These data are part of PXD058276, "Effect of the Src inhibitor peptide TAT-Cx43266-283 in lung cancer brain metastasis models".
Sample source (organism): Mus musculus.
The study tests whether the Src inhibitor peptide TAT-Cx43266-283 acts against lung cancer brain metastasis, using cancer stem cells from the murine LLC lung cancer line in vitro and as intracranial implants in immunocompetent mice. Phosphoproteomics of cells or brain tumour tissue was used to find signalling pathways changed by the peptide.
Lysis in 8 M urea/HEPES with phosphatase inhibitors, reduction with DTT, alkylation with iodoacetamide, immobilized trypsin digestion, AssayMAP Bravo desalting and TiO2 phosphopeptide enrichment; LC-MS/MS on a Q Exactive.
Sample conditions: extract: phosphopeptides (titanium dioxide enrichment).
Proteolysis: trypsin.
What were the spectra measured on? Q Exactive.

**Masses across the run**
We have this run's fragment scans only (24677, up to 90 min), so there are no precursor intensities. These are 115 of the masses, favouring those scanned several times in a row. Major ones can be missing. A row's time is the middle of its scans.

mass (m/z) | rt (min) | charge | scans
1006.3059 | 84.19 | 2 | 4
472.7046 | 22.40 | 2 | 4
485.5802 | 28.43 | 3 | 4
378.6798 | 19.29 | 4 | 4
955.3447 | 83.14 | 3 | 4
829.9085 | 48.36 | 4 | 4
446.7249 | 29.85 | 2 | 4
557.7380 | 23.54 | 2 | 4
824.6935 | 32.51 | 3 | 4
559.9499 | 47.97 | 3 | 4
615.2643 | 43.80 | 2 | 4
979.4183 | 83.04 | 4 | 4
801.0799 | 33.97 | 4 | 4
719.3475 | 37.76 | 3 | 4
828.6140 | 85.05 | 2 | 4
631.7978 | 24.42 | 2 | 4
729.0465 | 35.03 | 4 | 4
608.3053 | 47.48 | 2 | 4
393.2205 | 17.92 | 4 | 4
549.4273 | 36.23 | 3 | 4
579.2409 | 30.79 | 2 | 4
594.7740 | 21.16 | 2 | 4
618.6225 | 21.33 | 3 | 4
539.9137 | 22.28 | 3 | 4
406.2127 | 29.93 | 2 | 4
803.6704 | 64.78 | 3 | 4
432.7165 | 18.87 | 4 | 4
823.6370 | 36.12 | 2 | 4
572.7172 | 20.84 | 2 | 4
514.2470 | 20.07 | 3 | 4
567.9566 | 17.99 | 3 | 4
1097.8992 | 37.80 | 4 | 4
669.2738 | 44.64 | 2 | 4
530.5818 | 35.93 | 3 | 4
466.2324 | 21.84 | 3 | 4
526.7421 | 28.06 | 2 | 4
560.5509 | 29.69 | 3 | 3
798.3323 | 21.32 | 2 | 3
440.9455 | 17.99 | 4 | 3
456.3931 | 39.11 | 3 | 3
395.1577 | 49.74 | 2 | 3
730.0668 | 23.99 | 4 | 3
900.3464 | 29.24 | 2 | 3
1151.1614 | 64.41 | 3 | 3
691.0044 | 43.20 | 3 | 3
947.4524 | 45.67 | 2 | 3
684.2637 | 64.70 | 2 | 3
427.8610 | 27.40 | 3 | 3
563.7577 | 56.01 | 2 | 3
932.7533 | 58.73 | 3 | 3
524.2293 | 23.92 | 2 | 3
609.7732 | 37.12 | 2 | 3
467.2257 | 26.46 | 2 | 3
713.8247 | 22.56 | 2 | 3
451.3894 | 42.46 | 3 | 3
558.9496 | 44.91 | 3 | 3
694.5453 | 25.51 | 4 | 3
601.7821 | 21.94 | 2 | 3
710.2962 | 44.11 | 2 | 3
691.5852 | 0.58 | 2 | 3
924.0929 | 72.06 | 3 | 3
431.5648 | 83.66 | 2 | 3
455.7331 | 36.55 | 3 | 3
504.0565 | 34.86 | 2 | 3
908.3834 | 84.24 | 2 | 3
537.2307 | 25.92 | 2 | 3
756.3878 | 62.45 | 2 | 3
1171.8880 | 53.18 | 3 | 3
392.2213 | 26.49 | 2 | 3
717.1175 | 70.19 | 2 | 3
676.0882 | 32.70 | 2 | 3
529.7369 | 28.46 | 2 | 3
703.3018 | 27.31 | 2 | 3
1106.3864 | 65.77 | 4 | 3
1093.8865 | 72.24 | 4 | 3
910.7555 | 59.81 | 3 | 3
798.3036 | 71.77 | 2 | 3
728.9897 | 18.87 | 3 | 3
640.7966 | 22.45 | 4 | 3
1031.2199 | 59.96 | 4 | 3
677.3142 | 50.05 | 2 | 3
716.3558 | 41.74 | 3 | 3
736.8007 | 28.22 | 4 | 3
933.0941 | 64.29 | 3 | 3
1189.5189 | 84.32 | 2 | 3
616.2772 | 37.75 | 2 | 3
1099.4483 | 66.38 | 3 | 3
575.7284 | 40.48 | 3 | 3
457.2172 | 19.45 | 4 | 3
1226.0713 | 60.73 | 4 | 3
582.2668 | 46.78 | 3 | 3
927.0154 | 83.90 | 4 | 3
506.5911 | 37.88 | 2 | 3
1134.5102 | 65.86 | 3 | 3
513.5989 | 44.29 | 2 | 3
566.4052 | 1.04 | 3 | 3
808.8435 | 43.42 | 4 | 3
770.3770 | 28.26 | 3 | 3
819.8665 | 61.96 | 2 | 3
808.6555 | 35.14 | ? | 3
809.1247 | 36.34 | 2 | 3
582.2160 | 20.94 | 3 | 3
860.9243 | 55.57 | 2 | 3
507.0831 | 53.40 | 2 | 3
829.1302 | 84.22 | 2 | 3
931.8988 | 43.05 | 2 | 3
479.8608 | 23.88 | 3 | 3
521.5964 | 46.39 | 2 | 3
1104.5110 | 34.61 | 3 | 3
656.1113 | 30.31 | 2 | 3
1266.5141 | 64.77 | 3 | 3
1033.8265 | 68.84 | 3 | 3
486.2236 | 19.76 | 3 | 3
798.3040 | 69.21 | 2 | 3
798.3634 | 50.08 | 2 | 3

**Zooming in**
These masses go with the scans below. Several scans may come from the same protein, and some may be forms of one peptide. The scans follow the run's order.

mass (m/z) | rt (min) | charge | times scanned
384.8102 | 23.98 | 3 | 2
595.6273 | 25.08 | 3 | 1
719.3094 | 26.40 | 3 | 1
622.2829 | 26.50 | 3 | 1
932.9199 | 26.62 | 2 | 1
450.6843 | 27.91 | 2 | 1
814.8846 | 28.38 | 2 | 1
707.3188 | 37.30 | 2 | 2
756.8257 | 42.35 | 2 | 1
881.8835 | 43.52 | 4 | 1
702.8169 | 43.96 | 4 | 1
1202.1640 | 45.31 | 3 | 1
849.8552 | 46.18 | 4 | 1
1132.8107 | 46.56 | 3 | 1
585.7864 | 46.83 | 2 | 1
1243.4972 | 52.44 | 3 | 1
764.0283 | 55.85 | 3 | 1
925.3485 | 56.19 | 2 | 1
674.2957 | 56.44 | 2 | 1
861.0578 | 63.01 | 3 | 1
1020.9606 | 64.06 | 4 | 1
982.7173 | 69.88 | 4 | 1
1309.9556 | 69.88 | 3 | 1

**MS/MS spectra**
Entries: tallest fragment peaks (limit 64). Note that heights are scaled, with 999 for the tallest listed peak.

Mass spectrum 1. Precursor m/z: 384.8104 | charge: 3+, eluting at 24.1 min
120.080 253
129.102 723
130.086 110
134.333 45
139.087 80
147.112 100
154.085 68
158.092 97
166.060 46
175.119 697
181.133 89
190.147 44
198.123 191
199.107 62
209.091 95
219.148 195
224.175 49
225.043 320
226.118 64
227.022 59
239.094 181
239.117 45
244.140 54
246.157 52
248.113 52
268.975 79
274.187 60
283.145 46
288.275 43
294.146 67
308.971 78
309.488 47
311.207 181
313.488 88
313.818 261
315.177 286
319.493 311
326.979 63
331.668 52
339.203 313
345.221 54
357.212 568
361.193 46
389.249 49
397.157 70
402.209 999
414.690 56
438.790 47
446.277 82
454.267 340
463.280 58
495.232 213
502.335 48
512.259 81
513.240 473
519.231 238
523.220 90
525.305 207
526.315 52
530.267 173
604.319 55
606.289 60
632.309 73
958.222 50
Fragment assignments: -
Peptide call: not identified

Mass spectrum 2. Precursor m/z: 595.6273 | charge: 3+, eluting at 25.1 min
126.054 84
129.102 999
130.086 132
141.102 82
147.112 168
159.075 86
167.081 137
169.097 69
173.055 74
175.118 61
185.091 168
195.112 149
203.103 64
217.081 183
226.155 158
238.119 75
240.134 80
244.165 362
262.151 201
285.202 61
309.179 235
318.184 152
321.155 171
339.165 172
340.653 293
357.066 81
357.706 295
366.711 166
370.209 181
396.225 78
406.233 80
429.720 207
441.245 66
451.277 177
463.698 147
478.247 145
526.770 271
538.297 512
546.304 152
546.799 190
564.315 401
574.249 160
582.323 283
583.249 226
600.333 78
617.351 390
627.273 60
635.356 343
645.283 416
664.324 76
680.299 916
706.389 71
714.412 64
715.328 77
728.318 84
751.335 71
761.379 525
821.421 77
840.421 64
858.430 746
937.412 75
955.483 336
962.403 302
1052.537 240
Fragment assignments: 175.118 [y1 +R], 262.151 [y2 +S], 664.324 [y6], 761.379 [y7 +P], 858.430 [y8 +P], 429.720 [y8^2], 955.483 [y9 +P], 478.247 [y9^2], 1052.537 [y10 +P], 526.770 [y10^2], 285.202 [b2 +RK], 840.421 [y8-H2O], 451.277 [b4-H3PO4], 635.356 [b6-H3PO4], 715.328 [b6-H2O], 318.184 [b6-H3PO4^2], 366.711 [b7-H3PO4^2]
Peptide call: RKPS[Phospho]PSPPPPTATESR (confidence 90%); or RKPSPS[Phospho]PPPPTATESR (confidence 5%)
From: SWI/SNF complex subunit SMARCC1 (Smarcc1, P97496)

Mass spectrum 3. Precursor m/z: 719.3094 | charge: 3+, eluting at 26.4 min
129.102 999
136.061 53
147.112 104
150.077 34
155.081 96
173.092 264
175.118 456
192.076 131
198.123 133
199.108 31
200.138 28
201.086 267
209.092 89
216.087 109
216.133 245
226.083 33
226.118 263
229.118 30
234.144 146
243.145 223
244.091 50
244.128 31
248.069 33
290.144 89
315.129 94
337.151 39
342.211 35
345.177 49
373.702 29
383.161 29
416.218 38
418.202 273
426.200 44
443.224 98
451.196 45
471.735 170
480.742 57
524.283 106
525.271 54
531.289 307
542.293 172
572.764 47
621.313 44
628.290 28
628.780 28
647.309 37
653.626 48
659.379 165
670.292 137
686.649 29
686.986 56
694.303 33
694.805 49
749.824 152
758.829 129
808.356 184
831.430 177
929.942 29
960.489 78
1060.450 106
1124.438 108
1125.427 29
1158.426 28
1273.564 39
Fragment assignments: 175.118 [y1 +R], 290.144 [y2 +D], 418.202 [y3 +Q], 531.289 [y4 +I], 659.379 [y5 +K], 831.430 [y7 +GD], 416.218 [y7^2], 960.489 [y8 +E], 480.742 [y8^2], 201.086 [b2 +AE], 315.129 [b3 +N], 443.224 [b4 +K], 542.293 [b5 +V], 471.735 [y8-H2O^2], 572.764 [y10-H3PO4^2], 1273.564 [y11-H3PO4], 694.303 [y12-H3PO4^2], 758.829 [y13-H3PO4^2], 808.356 [y14-H3PO4^2], 426.200 [b4-NH3], 524.283 [b5-H2O], 525.271 [b5-NH3], 173.092 [a2], 686.649 [precursor-H3PO4^3], 216.133 [int(DK-CO)], 226.083 [int(EN-H2O)], 229.118 [int(VE)], 243.145 [int(NK)], 244.091 [int(EN)], 244.128 [int(DK)], 342.211 [int(NKV)], 686.986 [precursor-H3PO4^3 iso1], 694.805 [y12-H3PO4^2 iso1]
Peptide call: AENKVENES[Phospho]DEGDKIQDR (confidence 99%)
From: SWI/SNF complex subunit SMARCC1 (Smarcc1, P97496)

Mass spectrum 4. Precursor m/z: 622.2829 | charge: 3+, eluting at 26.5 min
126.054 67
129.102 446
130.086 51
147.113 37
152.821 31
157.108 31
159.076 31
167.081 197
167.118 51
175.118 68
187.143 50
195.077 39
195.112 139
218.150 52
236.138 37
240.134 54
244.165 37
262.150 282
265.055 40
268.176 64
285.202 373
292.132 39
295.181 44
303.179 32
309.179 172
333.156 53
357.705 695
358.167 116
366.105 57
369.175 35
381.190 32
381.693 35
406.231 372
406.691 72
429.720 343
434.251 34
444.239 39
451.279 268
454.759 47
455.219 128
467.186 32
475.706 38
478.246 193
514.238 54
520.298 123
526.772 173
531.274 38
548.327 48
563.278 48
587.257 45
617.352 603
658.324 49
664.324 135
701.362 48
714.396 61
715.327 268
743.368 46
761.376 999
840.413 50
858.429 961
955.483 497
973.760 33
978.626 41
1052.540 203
Relative to scan 2, this peptide measures about 79.97 Da heavier. Shared peaks include scan 2's y6, y7, y8, y8^2, y9, y9^2, y10 and y10^2.
Fragment assignments: 175.118 [y1 +R], 262.150 [y2 +S], 563.278 [y5 +ATE], 664.324 [y6 +T], 761.376 [y7 +P], 381.190 [y7^2], 858.429 [y8 +P], 429.720 [y8^2], 955.483 [y9 +P], 478.246 [y9^2], 1052.540 [y10 +P], 526.772 [y10^2], 285.202 [b2 +RK], 157.108 [y1-H2O], 743.368 [y7-H2O], 840.413 [y8-H2O], 268.176 [b2-NH3], 451.279 [b4-H3PO4], 548.327 [b5-H3PO4], 715.327 [b6-H3PO4], 358.167 [b6-H3PO4^2], 406.691 [b7-H3PO4^2], 455.219 [b8-H3PO4^2], 167.118 [int(PP-CO)], 195.112 [int(PP)]
Peptide call: RKPS[Phospho]PS[Phospho]PPPPTATESR (confidence 99%)
From: SWI/SNF complex subunit SMARCC1 (Smarcc1, P97496)

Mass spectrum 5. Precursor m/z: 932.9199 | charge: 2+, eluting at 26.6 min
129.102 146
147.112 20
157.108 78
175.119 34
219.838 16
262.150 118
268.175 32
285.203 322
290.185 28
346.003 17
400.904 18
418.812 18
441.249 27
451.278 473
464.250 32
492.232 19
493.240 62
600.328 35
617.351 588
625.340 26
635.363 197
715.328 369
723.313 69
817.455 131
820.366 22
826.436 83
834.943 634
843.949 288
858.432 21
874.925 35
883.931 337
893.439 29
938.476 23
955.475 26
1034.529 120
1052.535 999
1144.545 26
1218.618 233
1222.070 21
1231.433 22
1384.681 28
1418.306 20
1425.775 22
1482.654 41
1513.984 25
Same neutral mass as scan 4, in a different charge state and at about the same time. Recurring here: scan 4's b2, y1, y2, y8, y9 and y10.
Fragment assignments: 175.119 [y1 +R], 262.150 [y2 +S], 858.432 [y8], 955.475 [y9 +P], 1052.535 [y10 +P], 285.203 [b2 +RK], 157.108 [y1-H2O], 1034.529 [y10-H2O], 1218.618 [y12-H3PO4], 1482.654 [y14-H3PO4], 268.175 [b2-NH3], 451.278 [b4-H3PO4], 715.328 [b6-H3PO4], 883.931 [precursor-H3PO4^2], 464.250 [int(PPPTA)]
Peptide call: RKPS[Phospho]PS[Phospho]PPPPTATESR (confidence 99%)
From: SWI/SNF complex subunit SMARCC1 (Smarcc1, P97496)

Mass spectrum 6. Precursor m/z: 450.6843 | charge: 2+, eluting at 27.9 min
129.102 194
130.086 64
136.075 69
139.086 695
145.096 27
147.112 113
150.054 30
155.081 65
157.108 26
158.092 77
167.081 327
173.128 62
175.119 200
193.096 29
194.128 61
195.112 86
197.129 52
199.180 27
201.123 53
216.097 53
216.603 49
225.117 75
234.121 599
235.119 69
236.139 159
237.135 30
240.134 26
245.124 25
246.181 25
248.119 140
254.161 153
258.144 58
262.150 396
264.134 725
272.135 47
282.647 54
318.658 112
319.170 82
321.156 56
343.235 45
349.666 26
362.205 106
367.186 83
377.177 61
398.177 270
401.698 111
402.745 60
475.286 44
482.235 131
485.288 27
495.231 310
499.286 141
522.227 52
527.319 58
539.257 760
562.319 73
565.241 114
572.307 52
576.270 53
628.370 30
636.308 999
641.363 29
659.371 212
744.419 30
Fragment assignments: 175.119 [y1 +R], 262.150 [y2 +S], 319.170 [y3 +G], 482.235 [y4 +Y], 539.257 [y5 +G], 636.308 [y6 +P], 318.658 [y6^2], 367.186 [y7^2 +P], 157.108 [y1-H2O], 158.092 [y1-NH3], 245.124 [y2-NH3], 522.227 [y5-NH3], 167.081 [b2-H3PO4], 264.134 [b3-H3PO4], 321.156 [b4-H3PO4], 401.698 [precursor-H3PO4^2], 155.081 [int(PG)], 195.112 [int(PP)], 136.075 [immonium Y]
Peptide call: S[Phospho]PPGYGSR (confidence 99%)
From: Histone RNA hairpin-binding protein (Slbp, P97440)

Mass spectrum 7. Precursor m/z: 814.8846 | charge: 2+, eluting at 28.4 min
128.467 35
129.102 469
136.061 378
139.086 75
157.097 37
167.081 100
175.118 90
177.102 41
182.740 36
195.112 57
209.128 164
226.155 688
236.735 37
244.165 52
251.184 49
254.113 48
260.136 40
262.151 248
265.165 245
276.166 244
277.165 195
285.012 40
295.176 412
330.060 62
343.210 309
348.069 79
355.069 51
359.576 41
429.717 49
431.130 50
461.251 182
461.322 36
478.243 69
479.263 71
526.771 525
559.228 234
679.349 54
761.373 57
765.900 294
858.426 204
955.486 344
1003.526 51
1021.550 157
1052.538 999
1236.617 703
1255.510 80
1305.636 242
Against scan 2, the neutral mass is about 156.11 Da lighter. Recurring here: scan 2's y2, y7, y8, y8^2, y9, y9^2, y10 and y10^2.
Fragment assignments: 175.118 [y1 +R], 262.151 [y2 +S], 761.373 [y7], 858.426 [y8 +P], 429.717 [y8^2], 955.486 [y9 +P], 478.243 [y9^2], 1052.538 [y10 +P], 526.771 [y10^2], 1236.617 [y12 +PS], 226.155 [b2 +KP], 1305.636 [y13-H3PO4], 209.128 [b2-NH3], 295.176 [b3-H3PO4], 479.263 [b5-H3PO4], 559.228 [b5-H2O], 765.900 [precursor-H3PO4^2], 195.112 [int(PP)]
Peptide call: KPS[Phospho]PSPPPPTATESR (confidence 99%)
From: SWI/SNF complex subunit SMARCC1 (Smarcc1, P97496)

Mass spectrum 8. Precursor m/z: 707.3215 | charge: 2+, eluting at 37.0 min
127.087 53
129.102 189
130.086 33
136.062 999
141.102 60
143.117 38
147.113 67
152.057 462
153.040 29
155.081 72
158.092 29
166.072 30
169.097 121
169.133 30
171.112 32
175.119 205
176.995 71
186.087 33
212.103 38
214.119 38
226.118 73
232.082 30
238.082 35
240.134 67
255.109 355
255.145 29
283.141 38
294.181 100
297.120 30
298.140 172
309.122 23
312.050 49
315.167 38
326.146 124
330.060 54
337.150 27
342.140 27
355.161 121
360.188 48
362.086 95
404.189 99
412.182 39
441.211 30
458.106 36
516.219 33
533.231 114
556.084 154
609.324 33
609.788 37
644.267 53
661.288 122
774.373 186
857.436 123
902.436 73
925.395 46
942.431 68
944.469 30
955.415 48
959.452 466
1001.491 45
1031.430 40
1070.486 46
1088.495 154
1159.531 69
Fragment assignments: 175.119 [y1 +R], 404.189 [y3 +ND], 533.231 [y4 +E], 661.288 [y5 +Q], 774.373 [y6 +L], 902.436 [y7 +Q], 959.452 [y8 +G], 1088.495 [y9 +E], 1159.531 [y10 +A], 255.109 [b3 +[Carbamyl]-GGP], 326.146 [b4 +A], 158.092 [y1-NH3], 644.267 [y5-NH3], 942.431 [y8-NH3], 1070.486 [y9-H2O], 226.118 [int(GPA)], 298.140 [int(PAE)], 355.161 [int(GPAE)]
Peptide call: [Carbamyl]-GGPAEGQLQENDR (confidence 85%); or none of these (confidence 15%)
From: Tight junction protein 1 (Tjp1, P39447)

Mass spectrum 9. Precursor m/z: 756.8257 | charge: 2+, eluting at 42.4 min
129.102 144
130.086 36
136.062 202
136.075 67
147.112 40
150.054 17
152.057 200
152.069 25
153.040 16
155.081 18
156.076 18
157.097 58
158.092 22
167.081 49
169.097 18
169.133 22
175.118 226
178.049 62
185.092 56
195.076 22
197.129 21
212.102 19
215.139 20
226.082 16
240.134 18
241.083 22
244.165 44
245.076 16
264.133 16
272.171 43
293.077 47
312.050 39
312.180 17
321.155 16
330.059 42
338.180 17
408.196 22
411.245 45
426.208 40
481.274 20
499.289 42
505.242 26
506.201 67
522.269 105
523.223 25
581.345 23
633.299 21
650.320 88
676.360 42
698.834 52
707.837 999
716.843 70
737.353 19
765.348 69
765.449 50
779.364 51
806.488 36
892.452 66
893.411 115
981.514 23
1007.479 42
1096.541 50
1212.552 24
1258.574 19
Fragment assignments: 175.118 [y1 +R], 338.180 [y2 +Y], 522.269 [y4 +PS], 650.320 [y5 +Q], 779.364 [y6 +E], 892.452 [y7 +L], 1007.479 [y8 +D], 158.092 [y1-NH3], 321.155 [y2-NH3], 505.242 [y4-NH3], 633.299 [y5-NH3], 408.196 [b4-H3PO4], 523.223 [b5-H3PO4], 765.348 [b7-H3PO4], 893.411 [b8-H3PO4], 155.081 [a2], 707.837 [precursor-H3PO4^2], 157.097 [int(PS-CO)], 167.081 [int(PS-H2O)], 185.092 [int(PS)], 136.075 [immonium Y]
Peptide call: [Gln->pyro-Glu]-QAS[Phospho]RDLEQPSYR (confidence 99%)
From: Tight junction protein 1 (Tjp1, P39447)

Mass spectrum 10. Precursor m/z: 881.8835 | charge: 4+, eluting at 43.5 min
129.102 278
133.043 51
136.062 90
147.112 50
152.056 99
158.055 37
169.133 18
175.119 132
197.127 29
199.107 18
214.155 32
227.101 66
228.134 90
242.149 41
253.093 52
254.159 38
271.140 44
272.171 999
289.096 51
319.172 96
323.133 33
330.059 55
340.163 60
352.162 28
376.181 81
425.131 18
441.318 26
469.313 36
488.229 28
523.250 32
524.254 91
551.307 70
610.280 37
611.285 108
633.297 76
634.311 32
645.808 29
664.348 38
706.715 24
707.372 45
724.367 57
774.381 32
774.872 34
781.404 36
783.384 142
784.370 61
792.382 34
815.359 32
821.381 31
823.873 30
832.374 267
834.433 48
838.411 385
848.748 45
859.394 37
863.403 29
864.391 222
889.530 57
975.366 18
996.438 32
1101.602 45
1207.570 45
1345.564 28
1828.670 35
Fragment assignments: 175.119 [y1 +R], 272.171 [y2 +P], 524.254 [y4 +HD], 996.438 [y8], 469.313 [b4], 889.530 [b8], 1101.602 [b10 +PD], 551.307 [b10^2], 664.348 [b12^2 +PE], 254.159 [y2-H2O], 863.403 [y7-H2O], 864.391 [y7-NH3], 441.318 [a4], 352.162 [int(VHD)], 633.297 [int(PVSHPD)]
Peptide call: KVQIPVSHPDPEPVS[Phospho]DNEDDSYDEEVHDPR (confidence 45%); or KVQIPVSHPDPEPVSDNEDDS[Phospho]YDEEVHDPR (confidence 30%); or KVQIPVSHPDPEPVSDNEDDSY[Phospho]DEEVHDPR (confidence 15%)
From: Tight junction protein 1 (Tjp1, P39447)

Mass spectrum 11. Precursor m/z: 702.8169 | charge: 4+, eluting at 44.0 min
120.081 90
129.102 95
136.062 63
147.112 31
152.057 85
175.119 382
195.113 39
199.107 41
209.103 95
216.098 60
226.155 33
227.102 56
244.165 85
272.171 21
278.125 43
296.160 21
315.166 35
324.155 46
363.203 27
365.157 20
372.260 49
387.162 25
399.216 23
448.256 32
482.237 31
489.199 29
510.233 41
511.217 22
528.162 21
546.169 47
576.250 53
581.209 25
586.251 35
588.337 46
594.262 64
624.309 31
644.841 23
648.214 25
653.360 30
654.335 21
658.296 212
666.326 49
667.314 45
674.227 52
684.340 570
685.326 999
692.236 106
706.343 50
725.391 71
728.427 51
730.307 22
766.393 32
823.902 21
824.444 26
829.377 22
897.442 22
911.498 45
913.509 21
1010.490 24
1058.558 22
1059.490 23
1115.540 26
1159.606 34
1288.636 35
Fragment assignments: 147.112 [y1 +K], 244.165 [y2 +P], 372.260 [y3 +K], 588.337 [y5 +TD], 725.391 [y6 +H], 363.203 [y6^2], 911.498 [y8 +SV], 1058.558 [y9 +F], 1159.606 [y10 +T], 1288.636 [y11 +E], 644.841 [y11^2], 766.393 [y14^2 +SGV], 823.902 [y15^2 +D], 897.442 [y16^2 +F], 1010.490 [y18^2 +PE], 706.343 [y19^3 +P], 209.103 [b2 +AH], 692.236 [b6], 129.102 [y1-H2O], 226.155 [y2-H2O], 278.125 [b3-H3PO4], 365.157 [b4-H3PO4], 546.169 [b5-H2O], 594.262 [b6-H3PO4], 674.227 [b6-H2O], 324.155 [int(PPE)], 482.237 [int(HTDK)], 489.199 [int(PEFD)], 586.251 [int(PPEFD)], 120.081 [immonium F]
Peptide call: AHS[Phospho]STQPPEFDSGVETFSVHTDKPK (confidence 85%); or AHSS[Phospho]TQPPEFDSGVETFSVHTDKPK (confidence 15%)
From: Tight junction protein 1 (Tjp1, P39447)

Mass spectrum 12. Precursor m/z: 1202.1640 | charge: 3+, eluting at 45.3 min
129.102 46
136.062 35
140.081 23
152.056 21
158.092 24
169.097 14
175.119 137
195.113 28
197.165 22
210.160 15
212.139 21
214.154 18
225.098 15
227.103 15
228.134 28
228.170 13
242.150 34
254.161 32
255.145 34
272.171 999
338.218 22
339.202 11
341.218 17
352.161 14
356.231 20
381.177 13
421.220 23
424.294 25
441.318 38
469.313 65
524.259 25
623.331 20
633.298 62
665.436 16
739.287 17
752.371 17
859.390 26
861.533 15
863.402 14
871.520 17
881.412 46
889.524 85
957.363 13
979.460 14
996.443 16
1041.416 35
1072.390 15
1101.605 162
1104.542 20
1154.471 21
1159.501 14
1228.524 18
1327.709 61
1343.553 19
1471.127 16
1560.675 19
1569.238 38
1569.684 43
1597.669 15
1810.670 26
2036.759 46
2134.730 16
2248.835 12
Fragment assignments: 175.119 [y1 +R], 272.171 [y2 +P], 524.259 [y4 +HD], 623.331 [y5 +V], 752.371 [y6 +E], 881.412 [y7 +E], 996.443 [y8 +D], 1159.501 [y9 +Y], 228.170 [b2 +KV], 356.231 [b3 +Q], 469.313 [b4 +I], 665.436 [b6 +PV], 889.524 [b8 +SH], 1101.605 [b10 +PD], 1327.709 [b12 +PE], 158.092 [y1-NH3], 254.161 [y2-H2O], 255.145 [y2-NH3], 863.402 [y7-H2O], 1228.524 [y10-H3PO4], 1343.553 [y11-H3PO4], 210.160 [b2-H2O], 338.218 [b3-H2O], 339.202 [b3-NH3], 871.520 [b8-H2O], 1560.675 [b27-H3PO4^2], 441.318 [a4], 861.533 [a8], 214.154 [int(QI-CO)], 225.098 [int(SH)], 227.103 [int(PE)], 228.134 [int(VQ)], 242.150 [int(QI)], 341.218 [int(VQI)], 352.161 [int(VHD)], 421.220 [int(PVSH)], 633.298 [int(PVSHPD)]
Peptide call: KVQIPVSHPDPEPVS[Phospho]DNEDDS[Phospho]YDEEVHDPR (confidence 99%)
From: Tight junction protein 1 (Tjp1, P39447)

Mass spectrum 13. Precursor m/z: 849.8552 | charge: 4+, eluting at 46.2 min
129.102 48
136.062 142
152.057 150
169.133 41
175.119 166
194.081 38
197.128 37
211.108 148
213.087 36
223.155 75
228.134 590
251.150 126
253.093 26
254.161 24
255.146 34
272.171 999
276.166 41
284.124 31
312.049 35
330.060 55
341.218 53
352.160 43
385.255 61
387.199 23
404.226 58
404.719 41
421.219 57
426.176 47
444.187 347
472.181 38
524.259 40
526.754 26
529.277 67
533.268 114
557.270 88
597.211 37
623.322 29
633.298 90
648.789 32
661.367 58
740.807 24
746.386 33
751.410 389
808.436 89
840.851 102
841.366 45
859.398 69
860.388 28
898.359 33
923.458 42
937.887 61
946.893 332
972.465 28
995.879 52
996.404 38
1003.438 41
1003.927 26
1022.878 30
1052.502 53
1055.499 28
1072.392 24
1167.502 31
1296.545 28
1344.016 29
Fragment assignments: 175.119 [y1 +R], 272.171 [y2 +P], 387.199 [y3 +D], 524.259 [y4 +H], 623.322 [y5 +V], 228.134 [b2 +VQ], 341.218 [b3 +I], 254.161 [y2-H2O], 255.146 [y2-NH3], 211.108 [b2-NH3], 352.160 [int(VHD)], 421.219 [int(PVSH)], 633.298 [int(PVSHPD)]
Peptide call: VQIPVSHPDPEPVS[Phospho]DNEDDSYDEEVHDPR (confidence 30%); or VQIPVSHPDPEPVSDNEDDS[Phospho]YDEEVHDPR (confidence 25%); or VQIPVS[Phospho]HPDPEPVSDNEDDSYDEEVHDPR (confidence 25%); or VQIPVSHPDPEPVSDNEDDSY[Phospho]DEEVHDPR (confidence 15%)
From: Tight junction protein 1 (Tjp1, P39447)

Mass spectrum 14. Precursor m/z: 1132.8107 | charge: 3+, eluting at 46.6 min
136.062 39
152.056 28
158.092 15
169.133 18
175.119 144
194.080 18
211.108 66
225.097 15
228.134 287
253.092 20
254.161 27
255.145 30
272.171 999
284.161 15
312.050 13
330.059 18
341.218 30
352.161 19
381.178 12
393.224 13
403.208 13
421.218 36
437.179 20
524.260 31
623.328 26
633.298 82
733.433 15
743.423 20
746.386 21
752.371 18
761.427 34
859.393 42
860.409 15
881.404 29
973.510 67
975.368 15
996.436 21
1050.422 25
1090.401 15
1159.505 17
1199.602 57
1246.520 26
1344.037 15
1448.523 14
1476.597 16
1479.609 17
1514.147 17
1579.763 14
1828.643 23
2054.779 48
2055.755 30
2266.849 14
Against scan 12, the neutral mass is about 208.06 Da lighter. The peaks in common include that scan's y1, y2, y4, y5, y6, y7, y8 and y9.
Fragment assignments: 175.119 [y1 +R], 272.171 [y2 +P], 524.260 [y4 +HD], 623.328 [y5 +V], 752.371 [y6 +E], 881.404 [y7 +E], 996.436 [y8 +D], 1159.505 [y9 +Y], 1246.520 [y10 +S], 1476.597 [y12 +DD], 228.134 [b2 +VQ], 341.218 [b3 +I], 761.427 [b7], 973.510 [b9 +PD], 1199.602 [b11 +PE], 158.092 [y1-NH3], 254.161 [y2-H2O], 255.145 [y2-NH3], 1050.422 [y18-H3PO4^2], 1090.401 [y18-H2O^2], 1479.609 [y26-H3PO4^2], 211.108 [b2-NH3], 743.423 [b7-H2O], 1579.763 [b15-H3PO4], 1514.147 [b27-H3PO4^2], 733.433 [a7], 225.097 [int(SH)], 253.092 [int(HD)], 284.161 [int(PVS)], 352.161 [int(VHD)], 421.218 [int(PVSH)], 437.179 [int(SHPD)], 633.298 [int(PVSHPD)]
Peptide call: VQIPVSHPDPEPVS[Phospho]DNEDDSYDEEVHDPR (confidence 98%)
From: Tight junction protein 1 (Tjp1, P39447)

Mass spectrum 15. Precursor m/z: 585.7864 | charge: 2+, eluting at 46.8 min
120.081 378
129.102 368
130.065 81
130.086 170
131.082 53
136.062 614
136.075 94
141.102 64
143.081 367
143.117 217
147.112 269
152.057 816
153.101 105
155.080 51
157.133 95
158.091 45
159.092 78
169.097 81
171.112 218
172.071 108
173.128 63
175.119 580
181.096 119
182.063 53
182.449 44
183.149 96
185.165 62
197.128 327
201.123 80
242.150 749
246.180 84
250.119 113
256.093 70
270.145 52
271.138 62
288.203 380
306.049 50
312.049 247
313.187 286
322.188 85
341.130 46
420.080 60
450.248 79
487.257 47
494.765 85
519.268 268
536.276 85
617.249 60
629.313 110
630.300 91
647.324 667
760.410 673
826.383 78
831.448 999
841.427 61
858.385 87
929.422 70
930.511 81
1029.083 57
Fragment assignments: 175.119 [y1 +R], 322.188 [y2 +F], 450.248 [y3 +Q], 617.249 [y4 +S[Phospho]], 858.385 [y6 +IQ], 929.422 [y7 +A], 143.081 [b2 +AA], 242.150 [b3 +V], 313.187 [b4 +A], 158.091 [y1-NH3], 519.268 [y4-H3PO4], 647.324 [y5-H3PO4], 760.410 [y6-H3PO4], 831.448 [y7-H3PO4], 930.511 [y8-H3PO4], 143.117 [int(AV-CO)], 171.112 [int(AV)], 120.081 [immonium F]
Peptide call: AAVAIQS[Phospho]QFR (confidence 99%)
From: Calmodulin regulator protein PCP4 (Pcp4, P63054)

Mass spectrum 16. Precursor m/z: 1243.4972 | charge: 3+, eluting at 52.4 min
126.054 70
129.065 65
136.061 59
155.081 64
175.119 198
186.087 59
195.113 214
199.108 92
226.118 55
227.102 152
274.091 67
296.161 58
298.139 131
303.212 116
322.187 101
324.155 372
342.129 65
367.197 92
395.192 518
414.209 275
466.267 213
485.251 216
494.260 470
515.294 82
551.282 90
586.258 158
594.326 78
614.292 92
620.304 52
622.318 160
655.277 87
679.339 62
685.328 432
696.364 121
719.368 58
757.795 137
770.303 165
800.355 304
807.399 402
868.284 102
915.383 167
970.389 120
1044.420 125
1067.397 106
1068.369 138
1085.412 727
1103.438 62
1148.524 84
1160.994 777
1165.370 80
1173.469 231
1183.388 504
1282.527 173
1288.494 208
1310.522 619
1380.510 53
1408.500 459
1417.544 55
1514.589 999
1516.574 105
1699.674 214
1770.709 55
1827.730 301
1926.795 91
Fragment assignments: 175.119 [y1 +R], 322.187 [y2 +F], 485.251 [y3 +Y], 614.292 [y4 +E], 685.328 [y5 +A], 800.355 [y6 +D], 915.383 [y7 +D], 1044.420 [y8 +E], 1173.469 [y9 +E], 1288.494 [y10 +D], 1417.544 [y11 +E], 1514.589 [y12 +P], 757.795 [y12^2], 1699.674 [y14 +GQ], 1770.709 [y15 +A], 1827.730 [y16 +G], 1926.795 [y17 +V], 1160.994 [y21^2], 414.209 [b4], 586.258 [b6 +GD], 868.284 [b8 +S[Phospho]D], 1068.369 [b10 +AE], 1183.388 [b11 +D], 1408.500 [b14 +PGA], 655.277 [b7-H3PO4], 770.303 [b8-H3PO4], 970.389 [b10-H3PO4], 1085.412 [b11-H3PO4], 1165.370 [b11-H2O], 1310.522 [b14-H3PO4], 1380.510 [a14], 129.065 [int(GA)], 155.081 [int(PG)], 186.087 [int(GQ)], 195.113 [int(PP)], 199.108 [int(PE-CO)], 226.118 [int(QP)], 227.102 [int(PE)], 298.139 [int(PEA)], 324.155 [int(PPE)], 342.129 [int(EDP)], 395.192 [int(APPE)], 494.260 [int(PPEAV)], 551.282 [int(PPEAVG)]
Peptide call: ARADGDS[Phospho]DAEDPGAPPEAVGAGQPEDEEDDAEYFR (confidence 99%)
From: Suppressor of SWI4 1 homolog (Ppan, Q91YU8)

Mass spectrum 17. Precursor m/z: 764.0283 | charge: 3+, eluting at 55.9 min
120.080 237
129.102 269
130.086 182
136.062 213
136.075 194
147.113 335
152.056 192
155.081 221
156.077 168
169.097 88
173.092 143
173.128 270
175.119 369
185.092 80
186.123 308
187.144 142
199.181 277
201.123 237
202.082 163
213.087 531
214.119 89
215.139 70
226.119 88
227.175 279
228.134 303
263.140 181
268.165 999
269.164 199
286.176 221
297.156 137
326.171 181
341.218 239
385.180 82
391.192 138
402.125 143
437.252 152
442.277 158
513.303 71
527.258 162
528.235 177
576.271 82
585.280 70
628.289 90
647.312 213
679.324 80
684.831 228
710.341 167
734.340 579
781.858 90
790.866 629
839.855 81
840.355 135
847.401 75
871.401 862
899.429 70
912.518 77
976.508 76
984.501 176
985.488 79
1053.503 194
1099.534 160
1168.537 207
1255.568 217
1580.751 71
Fragment assignments: 175.119 [y1 +R], 391.192 [y3 +SE], 576.271 [y5 +NA], 647.312 [y6 +A], 734.340 [y7 +S], 871.401 [y8 +H], 839.855 [y15^2], 173.092 [b2 +AT], 286.176 [b3 +L], 513.303 [b5 +LN], 1053.503 [y10-H3PO4], 527.258 [y10-H3PO4^2], 1168.537 [y11-H3PO4], 1255.568 [y12-H3PO4], 628.289 [y12-H3PO4^2], 684.831 [y13-H3PO4^2], 790.866 [y15-H3PO4^2], 155.081 [b2-H2O], 268.165 [b3-H2O], 173.128 [int(LS-CO)], 185.092 [int(PD-CO)], 186.123 [int(NV-CO)], 187.144 [int(TL-CO)], 199.181 [int(LL-CO)], 201.123 [int(LS)], 213.087 [int(PD)], 214.119 [int(NV)], 215.139 [int(TL)], 227.175 [int(LL)], 228.134 [int(LN)], 326.171 [int(PDL)], 341.218 [int(LLN)], 840.355 [y15^2 iso1]
Peptide call: ATLLNVPDLSDS[Phospho]IHSANASER (confidence 98%)
From: Tight junction protein 1 (Tjp1, P39447)

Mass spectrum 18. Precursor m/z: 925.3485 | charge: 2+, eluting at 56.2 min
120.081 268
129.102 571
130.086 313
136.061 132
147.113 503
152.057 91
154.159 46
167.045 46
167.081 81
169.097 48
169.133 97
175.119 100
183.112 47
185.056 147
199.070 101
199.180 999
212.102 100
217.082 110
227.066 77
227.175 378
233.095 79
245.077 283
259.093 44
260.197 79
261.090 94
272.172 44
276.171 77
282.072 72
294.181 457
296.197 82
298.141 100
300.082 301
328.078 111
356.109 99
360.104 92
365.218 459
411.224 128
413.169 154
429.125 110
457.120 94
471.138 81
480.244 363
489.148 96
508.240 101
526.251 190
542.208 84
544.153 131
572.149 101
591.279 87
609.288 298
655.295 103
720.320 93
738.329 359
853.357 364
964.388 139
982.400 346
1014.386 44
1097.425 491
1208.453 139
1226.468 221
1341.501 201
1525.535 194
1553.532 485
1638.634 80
Fragment assignments: 147.113 [y1 +K], 294.181 [y2 +F], 365.218 [y3 +A], 480.244 [y4 +D], 609.288 [y5 +E], 738.329 [y6 +E], 853.357 [y7 +D], 982.400 [y8 +E], 1097.425 [y9 +D], 1226.468 [y10 +E], 1341.501 [y11 +D], 227.175 [b2 +IL], 129.102 [y1-H2O], 130.086 [y1-NH3], 276.171 [y2-H2O], 591.279 [y5-H2O], 720.320 [y6-H2O], 964.388 [y8-H2O], 1208.453 [y10-H2O], 1525.535 [y13-H3PO4], 1638.634 [y14-H3PO4], 296.197 [b3-H3PO4], 411.224 [b4-H3PO4], 526.251 [b5-H3PO4], 655.295 [b6-H3PO4], 1014.386 [b9-H3PO4], 199.180 [a2], 217.082 [int(DE-CO)], 227.066 [int(DE-H2O)], 245.077 [int(DE)], 259.093 [int(EE)], 360.104 [int(DDE)], 489.148 [int(DEDE)], 120.081 [immonium F]
Peptide call: ILS[Phospho]DDEDEDEEDAFK (confidence 99%)
From: DNA excision repair protein ERCC-6-like (Ercc6l, Q8BHK9)

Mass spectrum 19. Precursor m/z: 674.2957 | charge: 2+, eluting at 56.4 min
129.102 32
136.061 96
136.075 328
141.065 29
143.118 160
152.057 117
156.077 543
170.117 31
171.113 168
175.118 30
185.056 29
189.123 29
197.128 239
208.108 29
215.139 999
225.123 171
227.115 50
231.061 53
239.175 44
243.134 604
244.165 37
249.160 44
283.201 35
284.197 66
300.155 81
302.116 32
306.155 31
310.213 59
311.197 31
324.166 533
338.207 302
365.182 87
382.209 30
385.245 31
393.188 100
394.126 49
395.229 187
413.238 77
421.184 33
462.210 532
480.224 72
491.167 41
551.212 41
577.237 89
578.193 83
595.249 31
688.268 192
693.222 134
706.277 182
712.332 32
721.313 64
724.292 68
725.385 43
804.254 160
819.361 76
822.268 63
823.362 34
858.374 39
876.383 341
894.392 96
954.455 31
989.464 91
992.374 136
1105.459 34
Fragment assignments: 156.077 [y1 +H], 227.115 [y2 +A], 324.166 [y3 +P], 491.167 [y4 +S[Phospho]], 578.193 [y5 +S], 693.222 [y6 +D], 822.268 [y7 +E], 992.374 [y9 +GL], 1105.459 [y10 +L], 243.134 [b2 +EL], 413.238 [b4 +LG], 306.155 [y3-H2O], 393.188 [y4-H3PO4], 480.224 [y5-H3PO4], 595.249 [y6-H3PO4], 724.292 [y7-H3PO4], 804.254 [y7-H2O], 894.392 [y9-H3PO4], 225.123 [b2-H2O], 338.207 [b3-H2O], 395.229 [b4-H2O], 215.139 [a2], 385.245 [a4], 143.118 [int(LG-CO)], 171.113 [int(LG)], 284.197 [int(LLG)], 300.155 [int(GLE)]
Peptide call: ELLGLEDSS[Phospho]PAH (confidence 99%)
From: PiggyBac transposable element-derived protein 5 (Pgbd5, D3YZI9)

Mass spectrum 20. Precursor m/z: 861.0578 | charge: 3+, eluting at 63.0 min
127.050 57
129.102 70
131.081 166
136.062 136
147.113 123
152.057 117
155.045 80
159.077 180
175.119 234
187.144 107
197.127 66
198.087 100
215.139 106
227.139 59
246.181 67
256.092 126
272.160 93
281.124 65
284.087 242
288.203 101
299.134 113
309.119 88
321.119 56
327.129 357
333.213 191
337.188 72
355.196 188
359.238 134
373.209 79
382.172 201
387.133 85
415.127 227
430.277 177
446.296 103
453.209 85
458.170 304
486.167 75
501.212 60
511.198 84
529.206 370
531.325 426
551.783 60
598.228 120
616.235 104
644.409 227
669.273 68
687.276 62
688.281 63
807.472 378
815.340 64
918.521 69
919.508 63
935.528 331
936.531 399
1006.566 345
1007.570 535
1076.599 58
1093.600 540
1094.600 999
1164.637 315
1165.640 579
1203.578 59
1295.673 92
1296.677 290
Fragment assignments: 147.113 [y1 +K], 246.181 [y2 +V], 333.213 [y3 +S], 446.296 [y4 +I], 159.077 [b2 +SA], 272.160 [b3 +L], 373.209 [b4 +T], 129.102 [y1-H2O], 215.139 [y4-NH3^2], 1203.578 [y11-H3PO4], 355.196 [b4-H2O], 131.081 [a2]
Peptide call: SALTLSLDSS[Phospho]PKSDEES[Phospho]EVISVK (confidence 30%); or SALTLS[Phospho]LDSSPKSDEES[Phospho]EVISVK (confidence 20%); or SALTLSLDSS[Phospho]PKS[Phospho]DEESEVISVK (confidence 10%); or SALTLSLDS[Phospho]SPKSDEES[Phospho]EVISVK (confidence 10%); or none of these (confidence 30%)
From: DNA excision repair protein ERCC-6-like (Ercc6l, Q8BHK9), if the peptide is right

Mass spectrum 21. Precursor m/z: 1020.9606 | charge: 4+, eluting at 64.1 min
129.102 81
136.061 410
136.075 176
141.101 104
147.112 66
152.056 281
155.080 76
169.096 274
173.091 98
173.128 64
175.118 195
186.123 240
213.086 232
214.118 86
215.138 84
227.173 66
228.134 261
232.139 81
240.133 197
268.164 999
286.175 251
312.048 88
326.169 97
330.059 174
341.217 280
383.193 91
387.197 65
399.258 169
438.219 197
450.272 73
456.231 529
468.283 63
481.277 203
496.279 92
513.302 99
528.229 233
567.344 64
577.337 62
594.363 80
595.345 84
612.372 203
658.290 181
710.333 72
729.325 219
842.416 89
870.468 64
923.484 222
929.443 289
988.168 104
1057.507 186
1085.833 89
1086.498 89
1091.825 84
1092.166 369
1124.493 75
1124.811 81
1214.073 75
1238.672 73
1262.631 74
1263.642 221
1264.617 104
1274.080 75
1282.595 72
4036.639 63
Fragment assignments: 175.118 [y1 +R], 232.139 [y2 +G], 456.231 [y4 +HS], 658.290 [y6 +SD], 729.325 [y7 +A], 842.416 [y8 +L], 929.443 [y9 +S], 1057.507 [y10 +Q], 1124.811 [y30^3], 173.091 [b2 +AT], 286.175 [b3 +L], 399.258 [b4 +L], 513.302 [b5 +N], 612.372 [b6 +V], 438.219 [y4-H2O], 1282.595 [y12-NH3], 1214.073 [y23-H3PO4^2], 155.080 [b2-H2O], 268.164 [b3-H2O], 496.279 [b5-NH3], 594.363 [b6-H2O], 595.345 [b6-NH3], 186.123 [int(NV-CO)], 213.086 [int(PD)], 214.118 [int(NV)], 215.138 [int(TL)], 227.173 [int(LL)], 228.134 [int(LN)], 326.169 [int(PDL)], 341.217 [int(LLN)]
Peptide call: ATLLNVPDLS[Phospho]DSIHS[Phospho]ANASERDDISEIQSLASDHSGR (confidence 15%); or ATLLNVPDLS[Phospho]DSIHSANASERDDIS[Phospho]EIQSLASDHSGR (confidence 15%); or ATLLNVPDLSDS[Phospho]IHSANASERDDIS[Phospho]EIQSLASDHSGR (confidence 15%); or ATLLNVPDLSDS[Phospho]IHS[Phospho]ANASERDDISEIQSLASDHSGR (confidence 15%); or none of these (confidence 40%)
From: Tight junction protein 1 (Tjp1, P39447), if the peptide is right

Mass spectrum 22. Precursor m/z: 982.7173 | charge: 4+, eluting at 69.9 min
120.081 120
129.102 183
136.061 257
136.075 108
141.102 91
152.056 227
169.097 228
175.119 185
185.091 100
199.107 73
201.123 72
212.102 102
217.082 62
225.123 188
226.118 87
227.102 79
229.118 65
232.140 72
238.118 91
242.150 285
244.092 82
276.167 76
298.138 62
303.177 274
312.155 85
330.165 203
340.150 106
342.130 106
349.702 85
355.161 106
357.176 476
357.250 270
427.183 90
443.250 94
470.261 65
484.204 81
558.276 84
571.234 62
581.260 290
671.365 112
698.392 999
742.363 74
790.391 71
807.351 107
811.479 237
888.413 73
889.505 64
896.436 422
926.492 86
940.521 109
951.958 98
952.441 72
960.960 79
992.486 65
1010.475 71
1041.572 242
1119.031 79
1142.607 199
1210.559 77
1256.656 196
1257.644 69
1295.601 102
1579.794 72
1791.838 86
Fragment assignments: 175.119 [y1 +R], 232.140 [y2 +G], 303.177 [y3 +A], 698.392 [y7], 349.702 [y7^2], 811.479 [y8 +L], 940.521 [y9 +E], 1041.572 [y10 +T], 1142.607 [y11 +T], 1256.656 [y12 +N], 1579.794 [y15 +GEH], 790.391 [y15^2], 1791.838 [y17 +PD], 896.436 [y17^2], 960.960 [y18^2 +E], 1010.475 [y19^2 +V], 242.150 [b2 +LQ], 357.176 [b3 +D], 470.261 [b4 +I], 951.958 [y18-H2O^2], 952.441 [y18-NH3^2], 1210.559 [y23-H3PO4^2], 1295.601 [y25-H3PO4^2], 225.123 [b2-NH3], 340.150 [b3-NH3], 199.107 [int(EP-CO)], 201.123 [int(IS)], 217.082 [int(SE)], 226.118 [int(PQ)], 227.102 [int(EP)], 229.118 [int(DI)], 244.092 [int(QD)], 312.155 [int(ISE-H2O)], 330.165 [int(ISE)], 342.130 [int(EPD)], 443.250 [int(ISEL)]
Peptide call: LQDISELLATGVGLS[Phospho]DSEVEPDGEHNTTELPQAVAGR (confidence 50%); or LQDISELLATGVGLSDS[Phospho]EVEPDGEHNTTELPQAVAGR (confidence 40%)
From: Suppressor of SWI4 1 homolog (Ppan, Q91YU8)

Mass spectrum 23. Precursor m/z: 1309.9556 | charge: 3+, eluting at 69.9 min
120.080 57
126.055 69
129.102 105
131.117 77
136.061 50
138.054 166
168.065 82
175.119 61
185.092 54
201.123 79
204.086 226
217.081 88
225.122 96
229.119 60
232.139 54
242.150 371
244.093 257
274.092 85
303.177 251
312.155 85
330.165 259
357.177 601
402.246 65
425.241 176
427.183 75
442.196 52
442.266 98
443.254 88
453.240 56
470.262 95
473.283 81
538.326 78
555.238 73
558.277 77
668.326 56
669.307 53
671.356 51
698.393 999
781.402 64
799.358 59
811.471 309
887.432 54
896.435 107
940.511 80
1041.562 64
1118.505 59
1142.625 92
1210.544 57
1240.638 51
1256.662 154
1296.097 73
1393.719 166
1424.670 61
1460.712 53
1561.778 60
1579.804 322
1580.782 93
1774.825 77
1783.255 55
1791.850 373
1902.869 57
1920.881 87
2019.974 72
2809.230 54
Fragment assignments: 175.119 [y1 +R], 232.139 [y2 +G], 303.177 [y3 +A], 402.246 [y4 +V], 473.283 [y5 +A], 698.393 [y7 +PQ], 811.471 [y8 +L], 940.511 [y9 +E], 1041.562 [y10 +T], 1142.625 [y11 +T], 1256.662 [y12 +N], 1393.719 [y13 +H], 1579.804 [y15 +GE], 1791.850 [y17 +PD], 896.435 [y17^2], 1920.881 [y18 +E], 2019.974 [y19 +V], 242.150 [b2 +LQ], 357.177 [b3 +D], 470.262 [b4 +I], 1561.778 [y15-H2O], 1774.825 [y17-NH3], 887.432 [y17-H2O^2], 1902.869 [y18-H2O], 1210.544 [y23-H3PO4^2], 225.122 [b2-NH3], 453.240 [b4-NH3], 668.326 [b6-H2O], 669.307 [b6-NH3], 781.402 [b7-H2O], 442.266 [a4], 201.123 [int(IS)], 217.081 [int(SE)], 229.119 [int(DI)], 244.093 [int(QD)], 312.155 [int(ISE-H2O)], 330.165 [int(ISE)]
Peptide call: LQDISELLATGVGLS[Phospho]DSEVEPDGEHNTTELPQAVAGR (confidence 55%); or LQDISELLATGVGLSDS[Phospho]EVEPDGEHNTTELPQAVAGR (confidence 35%); or LQDISELLAT[Phospho]GVGLSDSEVEPDGEHNTTELPQAVAGR (confidence 5%)
From: Suppressor of SWI4 1 homolog (Ppan, Q91YU8)

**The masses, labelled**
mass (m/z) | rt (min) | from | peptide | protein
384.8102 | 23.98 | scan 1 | unlabelled | -
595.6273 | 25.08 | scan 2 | RKPS[Phospho]PSPPPPTATESR (site uncertain) | Smarcc1
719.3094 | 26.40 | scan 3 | AENKVENES[Phospho]DEGDKIQDR | Smarcc1
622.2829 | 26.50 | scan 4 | RKPS[Phospho]PS[Phospho]PPPPTATESR | Smarcc1
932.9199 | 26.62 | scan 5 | RKPS[Phospho]PS[Phospho]PPPPTATESR | Smarcc1
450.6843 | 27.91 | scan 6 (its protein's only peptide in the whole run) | S[Phospho]PPGYGSR | Slbp (rests on one peptide)
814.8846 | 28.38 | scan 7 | KPS[Phospho]PSPPPPTATESR | Smarcc1
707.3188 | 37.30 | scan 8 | [Carbamyl]-GGPAEGQLQENDR | Tjp1
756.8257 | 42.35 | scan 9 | [Gln->pyro-Glu]-QAS[Phospho]RDLEQPSYR | Tjp1
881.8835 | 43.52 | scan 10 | KVQIPVSHPDPEPVS[Phospho]DNEDDSYDEEVHDPR (site uncertain) | Tjp1
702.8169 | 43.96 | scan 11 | AHS[Phospho]STQPPEFDSGVETFSVHTDKPK (site uncertain) | Tjp1
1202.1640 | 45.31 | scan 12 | KVQIPVSHPDPEPVS[Phospho]DNEDDS[Phospho]YDEEVHDPR | Tjp1
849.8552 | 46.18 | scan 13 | VQIPVSHPDPEPVS[Phospho]DNEDDSYDEEVHDPR (site uncertain) | Tjp1
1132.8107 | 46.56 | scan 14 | VQIPVSHPDPEPVS[Phospho]DNEDDSYDEEVHDPR | Tjp1
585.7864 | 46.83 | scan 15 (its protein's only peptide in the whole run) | AAVAIQS[Phospho]QFR | Pcp4 (rests on one peptide)
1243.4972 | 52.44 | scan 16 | ARADGDS[Phospho]DAEDPGAPPEAVGAGQPEDEEDDAEYFR | Ppan
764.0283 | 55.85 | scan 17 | ATLLNVPDLSDS[Phospho]IHSANASER | Tjp1
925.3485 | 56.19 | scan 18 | ILS[Phospho]DDEDEDEEDAFK | Ercc6l
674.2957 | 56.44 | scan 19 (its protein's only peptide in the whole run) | ELLGLEDSS[Phospho]PAH | Pgbd5 (rests on one peptide)
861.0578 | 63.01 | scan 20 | SALTLSLDSS[Phospho]PKSDEES[Phospho]EVISVK (only a guess) | Ercc6l, if the peptide is right
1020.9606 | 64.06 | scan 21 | ATLLNVPDLS[Phospho]DSIHS[Phospho]ANASERDDISEIQSLASDHSGR (only a guess) | Tjp1, if the peptide is right
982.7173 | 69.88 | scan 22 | LQDISELLATGVGLS[Phospho]DSEVEPDGEHNTTELPQAVAGR (site uncertain) | Ppan
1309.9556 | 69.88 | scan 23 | LQDISELLATGVGLS[Phospho]DSEVEPDGEHNTTELPQAVAGR (site uncertain) | Ppan

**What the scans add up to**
- Scans 2, 3, 4, 5 and 7: 3 peptides of SWI/SNF complex subunit SMARCC1 (Smarcc1, P97496). These scans cover residues 324-339 and 792-809 of its 1104 residues.
- Scans 8, 9, 10, 11, 12, 13, 14 and 17: 6 peptides of Tight junction protein 1 (Tjp1, P39447). These scans cover residues 62-74, 111-140, 266-286, 1049-1060 and 1574-1598 of its 1745 residues. Scan 21 may belong here too.
- Scans 16, 22 and 23: 2 peptides of Suppressor of SWI4 1 homolog (Ppan, Q91YU8). These scans cover residues 224-260 and 356-390 of its 470 residues.